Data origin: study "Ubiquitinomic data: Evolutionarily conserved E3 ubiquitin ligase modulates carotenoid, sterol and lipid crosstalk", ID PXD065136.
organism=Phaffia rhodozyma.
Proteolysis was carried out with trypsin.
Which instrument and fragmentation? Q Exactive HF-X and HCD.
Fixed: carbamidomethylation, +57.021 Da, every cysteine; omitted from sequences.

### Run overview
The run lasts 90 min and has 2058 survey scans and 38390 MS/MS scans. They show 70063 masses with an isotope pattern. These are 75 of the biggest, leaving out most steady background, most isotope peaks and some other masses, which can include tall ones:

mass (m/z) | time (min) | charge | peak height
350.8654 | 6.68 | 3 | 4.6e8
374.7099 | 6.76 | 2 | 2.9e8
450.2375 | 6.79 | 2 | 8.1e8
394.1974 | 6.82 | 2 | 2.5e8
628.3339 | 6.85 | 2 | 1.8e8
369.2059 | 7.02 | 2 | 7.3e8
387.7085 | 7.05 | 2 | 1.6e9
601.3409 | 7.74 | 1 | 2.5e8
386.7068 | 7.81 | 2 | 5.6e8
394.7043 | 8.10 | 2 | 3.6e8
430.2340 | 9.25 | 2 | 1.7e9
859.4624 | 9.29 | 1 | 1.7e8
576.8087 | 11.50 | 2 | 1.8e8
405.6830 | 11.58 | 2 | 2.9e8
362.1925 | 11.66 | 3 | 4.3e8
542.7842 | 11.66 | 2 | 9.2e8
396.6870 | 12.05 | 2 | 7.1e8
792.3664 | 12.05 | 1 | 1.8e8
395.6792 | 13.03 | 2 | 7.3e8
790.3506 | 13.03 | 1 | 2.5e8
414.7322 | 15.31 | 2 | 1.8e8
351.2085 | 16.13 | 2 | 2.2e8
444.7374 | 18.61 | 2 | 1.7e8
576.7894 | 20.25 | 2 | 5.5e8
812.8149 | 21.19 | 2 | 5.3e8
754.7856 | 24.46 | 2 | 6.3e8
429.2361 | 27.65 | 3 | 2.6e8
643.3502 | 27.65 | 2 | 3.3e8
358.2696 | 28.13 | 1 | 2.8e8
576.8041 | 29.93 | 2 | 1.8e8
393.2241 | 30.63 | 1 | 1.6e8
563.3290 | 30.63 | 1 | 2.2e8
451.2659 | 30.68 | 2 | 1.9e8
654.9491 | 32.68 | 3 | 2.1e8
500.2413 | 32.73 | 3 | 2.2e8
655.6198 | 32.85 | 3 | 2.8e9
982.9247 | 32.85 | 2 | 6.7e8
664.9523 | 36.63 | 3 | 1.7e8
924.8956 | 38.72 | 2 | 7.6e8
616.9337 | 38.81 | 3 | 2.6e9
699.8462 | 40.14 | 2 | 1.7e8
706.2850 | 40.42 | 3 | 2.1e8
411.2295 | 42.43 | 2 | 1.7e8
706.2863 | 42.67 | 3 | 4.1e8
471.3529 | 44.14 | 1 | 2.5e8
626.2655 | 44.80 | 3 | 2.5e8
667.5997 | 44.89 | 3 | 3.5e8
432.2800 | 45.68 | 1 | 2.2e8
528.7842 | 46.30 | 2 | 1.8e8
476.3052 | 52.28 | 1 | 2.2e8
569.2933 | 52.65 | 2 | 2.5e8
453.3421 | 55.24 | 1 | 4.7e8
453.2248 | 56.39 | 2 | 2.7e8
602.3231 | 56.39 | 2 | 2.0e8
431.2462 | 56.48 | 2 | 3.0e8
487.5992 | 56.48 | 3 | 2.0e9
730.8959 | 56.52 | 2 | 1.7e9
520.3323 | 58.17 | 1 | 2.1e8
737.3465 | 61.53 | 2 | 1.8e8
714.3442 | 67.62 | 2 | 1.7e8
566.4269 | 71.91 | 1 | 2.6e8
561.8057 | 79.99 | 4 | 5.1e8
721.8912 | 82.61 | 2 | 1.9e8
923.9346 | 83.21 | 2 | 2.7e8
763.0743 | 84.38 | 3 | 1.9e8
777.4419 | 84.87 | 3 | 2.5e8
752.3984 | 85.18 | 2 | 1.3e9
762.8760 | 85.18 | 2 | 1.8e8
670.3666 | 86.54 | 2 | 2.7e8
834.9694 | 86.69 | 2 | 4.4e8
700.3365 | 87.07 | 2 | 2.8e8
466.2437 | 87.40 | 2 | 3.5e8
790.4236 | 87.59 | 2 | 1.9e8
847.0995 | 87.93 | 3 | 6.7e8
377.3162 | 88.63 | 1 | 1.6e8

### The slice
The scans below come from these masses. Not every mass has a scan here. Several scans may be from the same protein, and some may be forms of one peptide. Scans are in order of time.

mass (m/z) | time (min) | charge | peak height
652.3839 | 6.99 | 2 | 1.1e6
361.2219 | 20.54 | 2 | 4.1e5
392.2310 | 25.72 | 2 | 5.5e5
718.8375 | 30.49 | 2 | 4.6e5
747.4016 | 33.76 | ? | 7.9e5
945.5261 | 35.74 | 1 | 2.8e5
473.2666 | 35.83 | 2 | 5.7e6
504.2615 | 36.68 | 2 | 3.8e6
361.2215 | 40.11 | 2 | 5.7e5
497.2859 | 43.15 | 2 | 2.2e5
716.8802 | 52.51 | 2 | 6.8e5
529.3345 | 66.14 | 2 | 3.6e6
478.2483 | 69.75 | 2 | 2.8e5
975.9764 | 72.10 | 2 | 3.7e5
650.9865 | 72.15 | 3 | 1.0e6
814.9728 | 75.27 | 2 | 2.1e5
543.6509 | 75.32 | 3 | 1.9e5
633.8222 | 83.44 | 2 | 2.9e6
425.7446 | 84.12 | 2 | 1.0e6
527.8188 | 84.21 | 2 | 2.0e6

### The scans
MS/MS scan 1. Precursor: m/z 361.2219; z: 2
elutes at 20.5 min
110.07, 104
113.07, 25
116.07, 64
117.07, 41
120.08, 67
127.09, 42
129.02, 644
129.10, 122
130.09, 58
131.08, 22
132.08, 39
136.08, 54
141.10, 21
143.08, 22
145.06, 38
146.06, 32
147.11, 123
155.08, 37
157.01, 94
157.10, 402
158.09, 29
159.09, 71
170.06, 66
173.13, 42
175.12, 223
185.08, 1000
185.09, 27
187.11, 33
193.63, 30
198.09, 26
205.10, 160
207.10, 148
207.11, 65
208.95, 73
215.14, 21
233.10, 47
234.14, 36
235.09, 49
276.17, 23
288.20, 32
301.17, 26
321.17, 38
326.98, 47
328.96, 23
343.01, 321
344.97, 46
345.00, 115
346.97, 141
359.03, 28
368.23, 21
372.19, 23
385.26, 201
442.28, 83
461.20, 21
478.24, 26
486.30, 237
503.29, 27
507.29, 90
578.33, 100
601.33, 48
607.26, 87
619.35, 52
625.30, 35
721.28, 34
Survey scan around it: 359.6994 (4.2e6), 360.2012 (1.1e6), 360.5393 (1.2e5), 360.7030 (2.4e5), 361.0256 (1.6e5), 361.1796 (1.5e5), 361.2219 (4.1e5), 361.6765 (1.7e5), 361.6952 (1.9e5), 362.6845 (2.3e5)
Best candidate: none found

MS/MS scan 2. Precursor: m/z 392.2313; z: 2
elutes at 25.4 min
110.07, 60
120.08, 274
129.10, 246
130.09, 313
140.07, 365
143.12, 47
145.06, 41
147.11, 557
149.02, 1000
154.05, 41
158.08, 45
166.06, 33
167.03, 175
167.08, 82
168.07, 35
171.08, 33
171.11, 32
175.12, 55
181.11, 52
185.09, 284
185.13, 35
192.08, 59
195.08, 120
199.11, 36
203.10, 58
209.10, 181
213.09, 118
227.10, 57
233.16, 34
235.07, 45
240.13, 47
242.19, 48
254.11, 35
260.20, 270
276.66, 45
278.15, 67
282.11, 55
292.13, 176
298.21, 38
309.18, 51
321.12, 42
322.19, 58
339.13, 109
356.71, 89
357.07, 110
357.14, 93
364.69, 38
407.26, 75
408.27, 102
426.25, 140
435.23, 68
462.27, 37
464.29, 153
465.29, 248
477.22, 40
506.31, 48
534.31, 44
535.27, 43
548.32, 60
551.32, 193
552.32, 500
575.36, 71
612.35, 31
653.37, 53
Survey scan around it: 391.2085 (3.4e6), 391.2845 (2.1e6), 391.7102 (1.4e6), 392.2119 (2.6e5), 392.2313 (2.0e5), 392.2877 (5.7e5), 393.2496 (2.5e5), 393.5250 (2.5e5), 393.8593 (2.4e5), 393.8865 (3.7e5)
Best candidate: AHIALMK, very strong, 98%
Protein: Zinc finger protein 207 (A0A0F7SG90, Phaffia rhodozyma)
What each peak is: Imm-H (110.07) | y1-H2O (129.10) | y1-NH3 (130.09) | y1 (147.11) | a2 (181.11) | b2 (209.10) | y2 (278.15) | b3 (322.19) | y6++ (356.71) | y4 (462.27) | b5 (506.31) | y5 (575.36)

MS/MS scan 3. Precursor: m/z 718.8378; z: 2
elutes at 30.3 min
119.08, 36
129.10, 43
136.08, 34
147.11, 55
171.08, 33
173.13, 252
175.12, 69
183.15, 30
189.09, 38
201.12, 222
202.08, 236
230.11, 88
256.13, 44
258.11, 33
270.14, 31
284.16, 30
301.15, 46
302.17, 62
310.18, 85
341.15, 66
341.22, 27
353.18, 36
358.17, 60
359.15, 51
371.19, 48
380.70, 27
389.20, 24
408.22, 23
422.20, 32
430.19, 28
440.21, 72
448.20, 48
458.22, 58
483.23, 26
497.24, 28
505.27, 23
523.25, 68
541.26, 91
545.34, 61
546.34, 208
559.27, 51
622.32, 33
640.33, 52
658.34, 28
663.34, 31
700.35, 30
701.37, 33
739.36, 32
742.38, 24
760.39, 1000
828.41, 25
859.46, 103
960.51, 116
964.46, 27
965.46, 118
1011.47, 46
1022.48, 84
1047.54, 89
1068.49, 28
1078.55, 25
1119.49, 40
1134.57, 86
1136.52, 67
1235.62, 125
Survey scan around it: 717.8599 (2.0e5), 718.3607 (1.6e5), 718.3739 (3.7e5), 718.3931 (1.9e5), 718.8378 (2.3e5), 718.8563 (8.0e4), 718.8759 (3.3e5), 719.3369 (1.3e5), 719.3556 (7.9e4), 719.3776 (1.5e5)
Best candidate: SNVNGPETNDVYK, very strong, 99%
Protein: Hyr1p (A0A0F7SVH6, Phaffia rhodozyma)
What each peak is: y1-H2O (129.10) | Imm-Y (136.08) | y1 (147.11) | b2 (202.08) | b3 (301.15) | y2 (310.18) | y8++ (483.23) | y6 (739.36) | y8 (965.46) | y9 (1022.48) | y10-NH3 (1119.49) | y10 (1136.52)
Apparently also in the isolation window: TVTSSTVPSAATSAR (2+), giving y1 (175.12) | b2 (201.12) | b3 (302.17) | b4 (389.20) | y5 (505.27) | y7 (663.34) | y8 (760.39) | y9 (859.46) | y10 (960.51) | y11 (1047.54) | y12 (1134.57) | y13 (1235.62)

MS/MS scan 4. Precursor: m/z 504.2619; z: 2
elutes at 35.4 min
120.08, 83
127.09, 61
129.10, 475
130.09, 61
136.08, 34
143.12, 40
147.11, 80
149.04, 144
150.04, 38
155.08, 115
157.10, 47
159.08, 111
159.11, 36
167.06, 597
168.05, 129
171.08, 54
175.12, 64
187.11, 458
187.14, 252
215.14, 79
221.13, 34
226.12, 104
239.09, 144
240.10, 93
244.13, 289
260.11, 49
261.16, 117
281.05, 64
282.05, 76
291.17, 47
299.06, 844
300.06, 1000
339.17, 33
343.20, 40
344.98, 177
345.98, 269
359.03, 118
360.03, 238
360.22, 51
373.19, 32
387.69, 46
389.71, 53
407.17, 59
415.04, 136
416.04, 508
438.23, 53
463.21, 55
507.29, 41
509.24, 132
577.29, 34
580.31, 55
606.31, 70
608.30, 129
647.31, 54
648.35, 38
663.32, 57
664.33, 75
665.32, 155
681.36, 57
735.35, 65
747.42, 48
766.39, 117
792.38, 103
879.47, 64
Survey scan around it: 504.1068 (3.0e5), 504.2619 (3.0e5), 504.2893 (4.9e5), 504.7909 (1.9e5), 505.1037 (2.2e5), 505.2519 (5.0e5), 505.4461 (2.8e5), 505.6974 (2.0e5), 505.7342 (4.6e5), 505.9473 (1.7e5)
Best candidate: QTIVGTCTK, weak, 60%
Protein: Leucine permease transcriptional regulator (A0A0F7SG54, Phaffia rhodozyma), if the peptide is right
What each peak is: y1-H2O (129.10) | y1-NH3 (130.09) | y1 (147.11) | b3 (343.20) | y7++ (389.71) | y4 (509.24) | y6-H2O (647.31) | y6 (665.32)
Apparently also in the isolation window: KLCVFVNK (2+), giving y2 (261.16) | y3 (360.22) | y4 (507.29) | b5 (648.35) | b6 (747.42) | y6 (766.39) | y7 (879.47)

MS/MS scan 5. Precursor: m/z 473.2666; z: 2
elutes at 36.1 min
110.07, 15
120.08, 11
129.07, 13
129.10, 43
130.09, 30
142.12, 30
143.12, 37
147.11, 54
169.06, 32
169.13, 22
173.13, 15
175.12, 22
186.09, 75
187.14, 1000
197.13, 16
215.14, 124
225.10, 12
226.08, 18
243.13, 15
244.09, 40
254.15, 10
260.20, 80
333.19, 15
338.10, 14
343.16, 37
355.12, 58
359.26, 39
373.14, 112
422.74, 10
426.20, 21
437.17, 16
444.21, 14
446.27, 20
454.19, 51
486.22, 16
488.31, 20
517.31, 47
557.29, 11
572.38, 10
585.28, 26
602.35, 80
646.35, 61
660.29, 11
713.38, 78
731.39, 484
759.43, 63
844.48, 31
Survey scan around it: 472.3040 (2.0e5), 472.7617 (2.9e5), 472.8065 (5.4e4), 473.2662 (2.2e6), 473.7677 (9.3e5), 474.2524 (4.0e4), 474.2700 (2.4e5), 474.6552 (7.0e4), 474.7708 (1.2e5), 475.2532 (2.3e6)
Best candidate: TIENEVIK, very strong, 99%
Protein: MAM33, mitochondrial matrix glycoprotein (A0A0F7SE70, Phaffia rhodozyma)
What each peak is: y1-H2O (129.10) | y1-NH3 (130.09) | y1 (147.11) | a2 (187.14) | b2-H2O (197.13) | b2 (215.14) | EN-H2O internal (226.08) | IE internal (243.13) | EN internal (244.09) | y2 (260.20) | NEV internal (343.16) | ENE-H2O internal (355.12) | y3 (359.26) | ENE internal (373.14) | y7++ (422.74) | IENE internal (486.22) | y4 (488.31) | y5 (602.35) | y6-H2O (713.38) | y6 (731.39) | y7 (844.48)

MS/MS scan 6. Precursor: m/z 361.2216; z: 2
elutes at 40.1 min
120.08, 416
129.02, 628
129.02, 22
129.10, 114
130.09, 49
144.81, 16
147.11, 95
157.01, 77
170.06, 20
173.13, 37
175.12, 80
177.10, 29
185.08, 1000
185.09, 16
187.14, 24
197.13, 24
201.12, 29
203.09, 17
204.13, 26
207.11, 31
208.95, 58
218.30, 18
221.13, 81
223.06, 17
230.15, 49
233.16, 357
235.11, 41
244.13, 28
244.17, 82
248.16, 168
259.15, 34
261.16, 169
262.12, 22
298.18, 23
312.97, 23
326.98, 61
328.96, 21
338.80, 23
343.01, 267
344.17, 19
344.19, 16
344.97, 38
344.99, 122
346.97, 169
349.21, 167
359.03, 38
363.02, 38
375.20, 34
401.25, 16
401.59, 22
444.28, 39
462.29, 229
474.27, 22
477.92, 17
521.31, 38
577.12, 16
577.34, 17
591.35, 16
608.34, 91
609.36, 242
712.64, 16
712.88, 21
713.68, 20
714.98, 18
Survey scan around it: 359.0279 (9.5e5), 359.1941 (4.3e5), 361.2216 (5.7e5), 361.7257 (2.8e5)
Best candidate: unknown

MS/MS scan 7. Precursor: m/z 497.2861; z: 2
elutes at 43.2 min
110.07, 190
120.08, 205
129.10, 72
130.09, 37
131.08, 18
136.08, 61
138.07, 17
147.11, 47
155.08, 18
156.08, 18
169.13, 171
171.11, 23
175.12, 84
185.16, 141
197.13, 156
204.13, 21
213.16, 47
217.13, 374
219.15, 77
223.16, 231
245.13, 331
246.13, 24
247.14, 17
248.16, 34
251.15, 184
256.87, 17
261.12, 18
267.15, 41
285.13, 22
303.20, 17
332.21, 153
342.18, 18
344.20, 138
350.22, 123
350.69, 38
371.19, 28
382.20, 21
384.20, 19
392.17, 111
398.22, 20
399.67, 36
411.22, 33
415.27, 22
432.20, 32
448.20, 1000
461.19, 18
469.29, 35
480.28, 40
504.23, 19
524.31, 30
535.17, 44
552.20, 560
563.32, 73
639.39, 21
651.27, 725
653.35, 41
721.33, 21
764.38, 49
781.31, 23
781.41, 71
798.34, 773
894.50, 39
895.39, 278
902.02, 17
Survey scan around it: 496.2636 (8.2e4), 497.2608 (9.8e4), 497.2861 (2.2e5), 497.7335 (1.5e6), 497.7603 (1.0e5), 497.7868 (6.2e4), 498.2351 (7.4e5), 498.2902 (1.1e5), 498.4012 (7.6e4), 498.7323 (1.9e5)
Best candidate: VLQELYTK, strong, 90%
Protein: Hyr1p (A0A0F7SVH6, Phaffia rhodozyma)
What each peak is: y1-H2O (129.10) | y1-NH3 (130.09) | Imm-Y (136.08) | y1 (147.11) | a2 (185.16) | b2 (213.16) | y2 (248.16) | y6-H2O++ (382.20) | y3 (411.22) | y4 (524.31) | y5 (653.35) | y6-NH3 (764.38) | y6 (781.41) | y7 (894.50)
Apparently also in the isolation window: VPFVCGCR (2+), giving y1 (175.12) | b2 (197.13) | b3 (344.20) | y3 (392.17) | y4 (552.20) | y5 (651.27) | y6 (798.34) | y7 (895.39)

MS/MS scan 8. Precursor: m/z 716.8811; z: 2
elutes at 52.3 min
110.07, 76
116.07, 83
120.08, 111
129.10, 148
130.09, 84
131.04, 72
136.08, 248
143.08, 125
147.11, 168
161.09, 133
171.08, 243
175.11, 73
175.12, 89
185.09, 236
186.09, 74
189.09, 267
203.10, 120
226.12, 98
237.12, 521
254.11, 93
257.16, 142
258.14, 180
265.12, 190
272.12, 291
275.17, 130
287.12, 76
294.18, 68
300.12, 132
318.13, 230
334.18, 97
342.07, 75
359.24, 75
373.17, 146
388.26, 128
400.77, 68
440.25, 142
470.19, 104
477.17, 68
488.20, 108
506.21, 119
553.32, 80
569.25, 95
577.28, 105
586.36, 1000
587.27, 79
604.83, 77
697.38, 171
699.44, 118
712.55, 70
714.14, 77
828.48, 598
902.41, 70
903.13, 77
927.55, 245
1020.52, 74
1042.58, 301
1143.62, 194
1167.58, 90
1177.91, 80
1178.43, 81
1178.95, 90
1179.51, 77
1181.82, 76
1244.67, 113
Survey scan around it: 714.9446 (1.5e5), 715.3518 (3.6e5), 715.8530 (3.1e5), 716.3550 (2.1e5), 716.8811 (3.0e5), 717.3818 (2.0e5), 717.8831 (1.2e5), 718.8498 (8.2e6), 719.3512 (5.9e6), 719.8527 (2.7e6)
Best candidate: STTTDVLEPTIQK, very strong, 99%
Protein: Hyr1p (A0A0F7SVH6, Phaffia rhodozyma)
What each peak is: y1-H2O (129.10) | y1-NH3 (130.09) | y1 (147.11) | a2 (161.09) | b2-H2O (171.08) | TT-CO internal (175.11) | TT-H2O internal (185.09) | b2 (189.09) | TT internal (203.10) | y2-H2O (257.16) | y2-NH3 (258.14) | b3-H2O (272.12) | y2 (275.17) | TTD-H2O internal (300.12) | TTD internal (318.13) | b4-H2O (373.17) | y3 (388.26) | PTIQ internal (440.25) | b5-H2O (488.20) | b5 (506.21) | y5 (586.36) | b6-H2O (587.27) | y6-H2O (697.38) | y7 (828.48) | y8 (927.55) | y9 (1042.58) | y10 (1143.62) | y11 (1244.67)

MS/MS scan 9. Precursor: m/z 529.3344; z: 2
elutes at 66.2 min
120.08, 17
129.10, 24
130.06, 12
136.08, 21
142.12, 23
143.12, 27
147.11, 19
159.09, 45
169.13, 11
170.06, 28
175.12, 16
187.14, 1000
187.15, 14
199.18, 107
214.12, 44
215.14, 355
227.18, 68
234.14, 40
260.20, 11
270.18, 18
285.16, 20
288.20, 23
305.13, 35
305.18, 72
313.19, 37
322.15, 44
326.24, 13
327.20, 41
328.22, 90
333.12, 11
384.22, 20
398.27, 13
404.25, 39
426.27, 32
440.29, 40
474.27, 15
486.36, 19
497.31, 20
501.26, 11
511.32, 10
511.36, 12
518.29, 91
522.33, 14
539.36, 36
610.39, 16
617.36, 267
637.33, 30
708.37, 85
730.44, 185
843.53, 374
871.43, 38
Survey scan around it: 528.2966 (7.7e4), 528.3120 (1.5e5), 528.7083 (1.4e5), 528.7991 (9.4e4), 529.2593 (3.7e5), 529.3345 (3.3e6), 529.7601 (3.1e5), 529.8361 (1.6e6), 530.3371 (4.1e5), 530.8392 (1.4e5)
Best candidate: TILIVNVASK, very strong, 99%
Protein: Hyr1p (A0A0F7SVH6, Phaffia rhodozyma)
What each peak is: y1-H2O (129.10) | y1 (147.11) | a2 (187.14) | IL-CO internal (199.18) | VN internal (214.12) | b2 (215.14) | IL internal (227.18) | y2 (234.14) | NVA internal (285.16) | y3 (305.18) | VNV internal (313.19) | LIV internal (326.24) | IVN internal (327.20) | b3 (328.22) | VNVA internal (384.22) | y4 (404.25) | IVNV internal (426.27) | LIVN internal (440.29) | y5-NH3 (501.26) | y5 (518.29) | y6 (617.36) | y7 (730.44) | y8 (843.53)
Apparently also in the isolation window: WYAYGELR (2+), giving y1 (175.12) | y2 (288.20) | y4 (474.27) | y5 (637.33) | y6 (708.37) | y7 (871.43)

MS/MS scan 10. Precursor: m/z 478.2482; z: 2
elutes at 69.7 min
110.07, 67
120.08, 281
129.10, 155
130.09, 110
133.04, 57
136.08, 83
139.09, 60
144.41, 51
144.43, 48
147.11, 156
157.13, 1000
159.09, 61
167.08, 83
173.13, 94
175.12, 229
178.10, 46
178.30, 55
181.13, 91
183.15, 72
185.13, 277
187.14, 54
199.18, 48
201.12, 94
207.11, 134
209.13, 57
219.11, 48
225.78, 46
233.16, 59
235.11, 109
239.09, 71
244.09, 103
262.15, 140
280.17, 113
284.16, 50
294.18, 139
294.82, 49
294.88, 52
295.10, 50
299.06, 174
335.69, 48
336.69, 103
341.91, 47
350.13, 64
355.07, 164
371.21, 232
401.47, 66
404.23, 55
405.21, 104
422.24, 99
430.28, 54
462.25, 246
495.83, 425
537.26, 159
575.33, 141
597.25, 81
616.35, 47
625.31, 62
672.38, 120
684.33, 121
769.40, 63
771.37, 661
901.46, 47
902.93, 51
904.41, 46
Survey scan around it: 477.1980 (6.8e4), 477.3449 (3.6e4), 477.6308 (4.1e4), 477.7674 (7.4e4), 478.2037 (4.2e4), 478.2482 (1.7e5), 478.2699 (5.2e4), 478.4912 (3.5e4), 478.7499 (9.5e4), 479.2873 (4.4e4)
Best candidate: ALSFDQFK, very strong, 99%
Protein: Hyr1p (A0A0F7SVH6, Phaffia rhodozyma)
What each peak is: Imm-F (120.08) | y1-H2O (129.10) | y1-NH3 (130.09) | y1 (147.11) | a2 (157.13) | b2 (185.13) | y2 (294.18) | SFD internal (350.13) | y3-H2O (404.23) | y3-NH3 (405.21) | y3 (422.24) | y4 (537.26) | y5 (684.33) | y6 (771.37)

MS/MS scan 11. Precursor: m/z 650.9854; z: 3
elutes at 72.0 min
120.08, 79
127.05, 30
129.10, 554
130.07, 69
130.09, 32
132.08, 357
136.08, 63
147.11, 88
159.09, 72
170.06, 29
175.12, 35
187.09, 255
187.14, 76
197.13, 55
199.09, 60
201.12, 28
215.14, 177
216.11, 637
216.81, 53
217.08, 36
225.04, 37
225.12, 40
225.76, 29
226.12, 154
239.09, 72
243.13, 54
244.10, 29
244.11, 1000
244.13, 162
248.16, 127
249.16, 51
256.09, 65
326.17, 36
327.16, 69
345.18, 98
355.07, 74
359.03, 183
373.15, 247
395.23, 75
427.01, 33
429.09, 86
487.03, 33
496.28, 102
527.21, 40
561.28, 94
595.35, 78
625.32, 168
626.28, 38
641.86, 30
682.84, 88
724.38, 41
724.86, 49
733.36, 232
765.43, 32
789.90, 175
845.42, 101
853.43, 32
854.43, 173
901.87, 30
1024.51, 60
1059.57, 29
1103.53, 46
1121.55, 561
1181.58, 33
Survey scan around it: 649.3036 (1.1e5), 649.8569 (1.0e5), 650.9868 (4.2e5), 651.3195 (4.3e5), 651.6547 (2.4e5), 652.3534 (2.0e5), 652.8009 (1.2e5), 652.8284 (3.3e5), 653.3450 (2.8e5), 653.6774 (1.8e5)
Best candidate: GWEITDKPGNEEVTFTK, very strong, 99%
Protein: MAM33, mitochondrial matrix glycoprotein (A0A0F7SE70, Phaffia rhodozyma)
What each peak is: Imm-F (120.08) | y1-H2O (129.10) | y1-NH3 (130.09) | y1 (147.11) | Imm-W (159.09) | IT-CO internal (187.14) | IT-H2O internal (197.13) | VT internal (201.12) | IT internal (215.14) | a2 (216.11) | TD internal (217.08) | EI-H2O internal (225.12) | EI internal (243.13) | b2 (244.11) | DK internal (244.13) | y2 (248.16) | TDK-H2O internal (327.16) | TDK internal (345.18) | b3 (373.15) | y3 (395.23) | y4 (496.28) | PGNEE internal (527.21) | y10++ (561.28) | y5 (595.35) | y11++ (625.32) | PGNEEV internal (626.28) | y12++ (682.84) | y6 (724.38) | y13++ (733.36) | y14++ (789.90) | y15-H2O++ (845.42) | y7 (853.43) | y15++ (854.43) | y10-H2O (1103.53) | y10 (1121.55)

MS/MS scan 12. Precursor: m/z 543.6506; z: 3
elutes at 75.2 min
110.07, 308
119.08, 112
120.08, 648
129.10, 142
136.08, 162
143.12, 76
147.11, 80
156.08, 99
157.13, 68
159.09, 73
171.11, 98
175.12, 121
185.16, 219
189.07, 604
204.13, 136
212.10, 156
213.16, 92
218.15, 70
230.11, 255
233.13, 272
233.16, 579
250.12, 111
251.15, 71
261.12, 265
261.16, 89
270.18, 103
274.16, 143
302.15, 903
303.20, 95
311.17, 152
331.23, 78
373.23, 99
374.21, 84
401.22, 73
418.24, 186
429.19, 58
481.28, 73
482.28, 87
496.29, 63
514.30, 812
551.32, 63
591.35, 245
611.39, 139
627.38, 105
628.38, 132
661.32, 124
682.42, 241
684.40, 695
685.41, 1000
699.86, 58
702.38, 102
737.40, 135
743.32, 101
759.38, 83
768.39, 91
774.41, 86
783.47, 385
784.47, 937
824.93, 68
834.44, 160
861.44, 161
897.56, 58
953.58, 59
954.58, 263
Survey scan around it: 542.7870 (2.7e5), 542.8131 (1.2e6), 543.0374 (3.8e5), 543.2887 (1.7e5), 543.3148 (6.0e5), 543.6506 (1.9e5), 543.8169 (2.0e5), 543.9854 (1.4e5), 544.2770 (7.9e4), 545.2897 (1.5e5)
Best candidate: AK[+114.0429]ALLALDQPYLAK, strong, 90%
Protein: Tetratricopeptide-like helical (A0A0F7SWD1, Phaffia rhodozyma)
What each peak is: y1-H2O (129.10) | Imm-Y (136.08) | y1 (147.11) | y2 (218.15) | y3 (331.23) | b4-NH3 (481.28) | y5 (591.35) | b5 (611.39) | b6 (682.42) | y6-NH3 (702.38) | y7 (834.44)

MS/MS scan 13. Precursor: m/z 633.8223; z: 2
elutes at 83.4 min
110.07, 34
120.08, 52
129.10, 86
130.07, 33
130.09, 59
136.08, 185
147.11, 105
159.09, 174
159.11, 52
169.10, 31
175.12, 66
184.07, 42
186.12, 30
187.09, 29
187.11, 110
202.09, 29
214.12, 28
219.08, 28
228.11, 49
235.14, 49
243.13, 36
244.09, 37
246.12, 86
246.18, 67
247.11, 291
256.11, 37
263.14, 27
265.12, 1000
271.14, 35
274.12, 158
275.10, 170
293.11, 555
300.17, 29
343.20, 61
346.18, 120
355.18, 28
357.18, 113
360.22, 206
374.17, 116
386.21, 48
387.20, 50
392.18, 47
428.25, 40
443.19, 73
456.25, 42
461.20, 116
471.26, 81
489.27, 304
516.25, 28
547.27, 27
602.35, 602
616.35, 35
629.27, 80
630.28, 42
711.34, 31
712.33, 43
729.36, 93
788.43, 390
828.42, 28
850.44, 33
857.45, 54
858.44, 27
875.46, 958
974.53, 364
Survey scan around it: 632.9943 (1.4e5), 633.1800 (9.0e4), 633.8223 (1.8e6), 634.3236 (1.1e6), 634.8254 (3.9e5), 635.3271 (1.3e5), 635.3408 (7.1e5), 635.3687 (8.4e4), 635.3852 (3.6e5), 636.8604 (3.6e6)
Best candidate: EYVSWLENVK, very strong, 99%
Protein: MAM33, mitochondrial matrix glycoprotein (A0A0F7SE70, Phaffia rhodozyma)
What each peak is: y1-H2O (129.10) | y1-NH3 (130.09) | Imm-Y (136.08) | y1 (147.11) | Imm-W (159.09) | VS-CO internal (159.11) | VS-H2O internal (169.10) | NV-CO internal (186.12) | VS internal (187.11) | NV internal (214.12) | YV-CO internal (235.14) | LE internal (243.13) | EN internal (244.09) | SW-CO internal (246.12) | y2 (246.18) | SW-H2O internal (256.11) | YV internal (263.14) | a2 (265.12) | SW internal (274.12) | b2-H2O (275.10) | b2 (293.11) | WL internal (300.17) | y3-NH3 (343.20) | LEN internal (357.18) | y3 (360.22) | b3-H2O (374.17) | y6-NH3++ (386.21) | SWL internal (387.20) | b3 (392.18) | LENV internal (456.25) | b4-H2O (461.20) | y4-H2O (471.26) | y4 (489.27) | SWLE internal (516.25) | y5 (602.35) | y6 (788.43) | y7-H2O (857.45) | y7-NH3 (858.44) | y7 (875.46) | y8 (974.53)

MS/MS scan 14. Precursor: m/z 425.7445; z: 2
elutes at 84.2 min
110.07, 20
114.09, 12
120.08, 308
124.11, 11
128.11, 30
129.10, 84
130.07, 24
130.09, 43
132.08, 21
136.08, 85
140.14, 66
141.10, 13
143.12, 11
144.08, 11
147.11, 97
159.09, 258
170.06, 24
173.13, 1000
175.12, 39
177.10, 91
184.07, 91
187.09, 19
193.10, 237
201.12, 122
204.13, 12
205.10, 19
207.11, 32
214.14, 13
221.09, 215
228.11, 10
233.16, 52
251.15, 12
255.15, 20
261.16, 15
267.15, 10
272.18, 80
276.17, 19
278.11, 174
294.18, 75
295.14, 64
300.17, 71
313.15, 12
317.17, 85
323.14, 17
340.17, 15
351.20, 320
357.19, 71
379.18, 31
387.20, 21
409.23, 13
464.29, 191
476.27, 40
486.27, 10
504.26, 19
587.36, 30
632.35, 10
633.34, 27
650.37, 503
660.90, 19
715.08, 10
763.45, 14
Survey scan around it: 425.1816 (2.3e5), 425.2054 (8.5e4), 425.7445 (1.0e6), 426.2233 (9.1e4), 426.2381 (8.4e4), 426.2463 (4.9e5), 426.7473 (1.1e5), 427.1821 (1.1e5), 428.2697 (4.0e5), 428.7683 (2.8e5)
Best candidate: SLWLGFK, very strong, 99%
Protein: Uncharacterized protein (A0A0F7SM15, Phaffia rhodozyma)
What each peak is: Imm-F (120.08) | y1-H2O (129.10) | y1-NH3 (130.09) | y1 (147.11) | Imm-W (159.09) | a2 (173.13) | GF-CO internal (177.10) | b2 (201.12) | GF internal (205.10) | LW-CO internal (272.18) | y2-H2O (276.17) | y2 (294.18) | LW internal (300.17) | y5-NH3++ (317.17) | y3 (351.20) | WLG internal (357.19) | b3 (387.20) | y4 (464.29) | WLGF internal (504.26) | y5-NH3 (633.34) | y5 (650.37) | y6 (763.45)

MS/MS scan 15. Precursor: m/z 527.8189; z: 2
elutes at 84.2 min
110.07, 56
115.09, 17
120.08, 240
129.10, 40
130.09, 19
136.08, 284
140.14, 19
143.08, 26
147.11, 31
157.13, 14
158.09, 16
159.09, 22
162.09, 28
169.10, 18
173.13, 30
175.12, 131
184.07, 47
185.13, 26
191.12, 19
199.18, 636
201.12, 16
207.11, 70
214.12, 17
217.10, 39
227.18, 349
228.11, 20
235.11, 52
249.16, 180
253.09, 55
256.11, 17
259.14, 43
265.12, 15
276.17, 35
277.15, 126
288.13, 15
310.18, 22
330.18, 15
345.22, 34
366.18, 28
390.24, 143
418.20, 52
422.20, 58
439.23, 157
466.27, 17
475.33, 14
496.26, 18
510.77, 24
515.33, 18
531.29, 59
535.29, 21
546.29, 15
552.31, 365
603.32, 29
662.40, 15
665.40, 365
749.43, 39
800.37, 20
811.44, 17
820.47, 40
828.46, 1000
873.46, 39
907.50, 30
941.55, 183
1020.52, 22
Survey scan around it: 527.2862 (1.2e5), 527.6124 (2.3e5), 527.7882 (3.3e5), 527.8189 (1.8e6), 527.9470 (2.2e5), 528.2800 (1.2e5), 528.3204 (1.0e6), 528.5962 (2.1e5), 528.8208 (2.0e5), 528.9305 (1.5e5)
Best candidate: ILYLLYTR, very strong, 99%
Protein: Leucine permease transcriptional regulator (A0A0F7SG54, Phaffia rhodozyma)
What each peak is: Imm-Y (136.08) | y1-NH3 (158.09) | y1 (175.12) | a2 (199.18) | b2 (227.18) | LY-CO internal (249.16) | y2-NH3 (259.14) | YT internal (265.12) | y2 (276.17) | LY internal (277.15) | b3 (390.24) | y3-NH3 (422.20) | y3 (439.23) | y4-NH3 (535.29) | y4 (552.31) | y5 (665.40) | y6-NH3 (811.44) | y6 (828.46) | y7 (941.55)

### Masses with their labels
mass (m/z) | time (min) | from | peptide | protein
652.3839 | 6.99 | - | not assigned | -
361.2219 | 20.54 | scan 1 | not assigned | -
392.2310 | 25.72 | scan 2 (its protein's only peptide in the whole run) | AHIALMK | Zinc finger protein 207 (A0A0F7SG90) (rests on one peptide)
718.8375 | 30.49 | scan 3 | SNVNGPETNDVYK | Hyr1p (A0A0F7SVH6)
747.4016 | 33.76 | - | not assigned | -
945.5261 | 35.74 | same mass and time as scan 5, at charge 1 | TIENEVIK | MAM33, mitochondrial matrix glycoprotein (A0A0F7SE70)
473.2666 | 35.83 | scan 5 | TIENEVIK | MAM33, mitochondrial matrix glycoprotein (A0A0F7SE70)
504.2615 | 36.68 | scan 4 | QTIVGTCTK (uncertain) | Leucine permease transcriptional regulator (A0A0F7SG54), if the peptide is right
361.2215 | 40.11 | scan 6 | not assigned | -
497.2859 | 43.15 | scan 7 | VLQELYTK | Hyr1p (A0A0F7SVH6)
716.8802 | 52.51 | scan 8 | STTTDVLEPTIQK | Hyr1p (A0A0F7SVH6)
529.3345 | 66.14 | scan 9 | TILIVNVASK | Hyr1p (A0A0F7SVH6)
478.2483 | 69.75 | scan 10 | ALSFDQFK | Hyr1p (A0A0F7SVH6)
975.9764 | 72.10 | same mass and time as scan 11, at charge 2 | GWEITDKPGNEEVTFTK | MAM33, mitochondrial matrix glycoprotein (A0A0F7SE70)
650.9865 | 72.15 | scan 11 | GWEITDKPGNEEVTFTK | MAM33, mitochondrial matrix glycoprotein (A0A0F7SE70)
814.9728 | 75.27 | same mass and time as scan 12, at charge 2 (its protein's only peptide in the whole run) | AK[+114.0429]ALLALDQPYLAK | Tetratricopeptide-like helical (A0A0F7SWD1) (rests on one peptide)
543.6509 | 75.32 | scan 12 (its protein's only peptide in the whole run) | AK[+114.0429]ALLALDQPYLAK | Tetratricopeptide-like helical (A0A0F7SWD1) (rests on one peptide)
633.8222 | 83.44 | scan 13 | EYVSWLENVK | MAM33, mitochondrial matrix glycoprotein (A0A0F7SE70)
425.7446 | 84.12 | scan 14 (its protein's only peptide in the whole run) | SLWLGFK | Uncharacterized protein (A0A0F7SM15) (rests on one peptide)
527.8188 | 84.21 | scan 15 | ILYLLYTR | Leucine permease transcriptional regulator (A0A0F7SG54)

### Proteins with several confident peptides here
- Scans 3, 7, 8, 9 and 10: 5 peptides of Hyr1p (A0A0F7SVH6, Phaffia rhodozyma). These scans cover residues 16-23, 26-35, 42-49, 94-106 and 139-151 of its 153 residues.
- Scans 5, 11 and 13: 3 peptides of MAM33, mitochondrial matrix glycoprotein (A0A0F7SE70, Phaffia rhodozyma). These scans cover residues 86-110 and 241-250 of its 255 residues.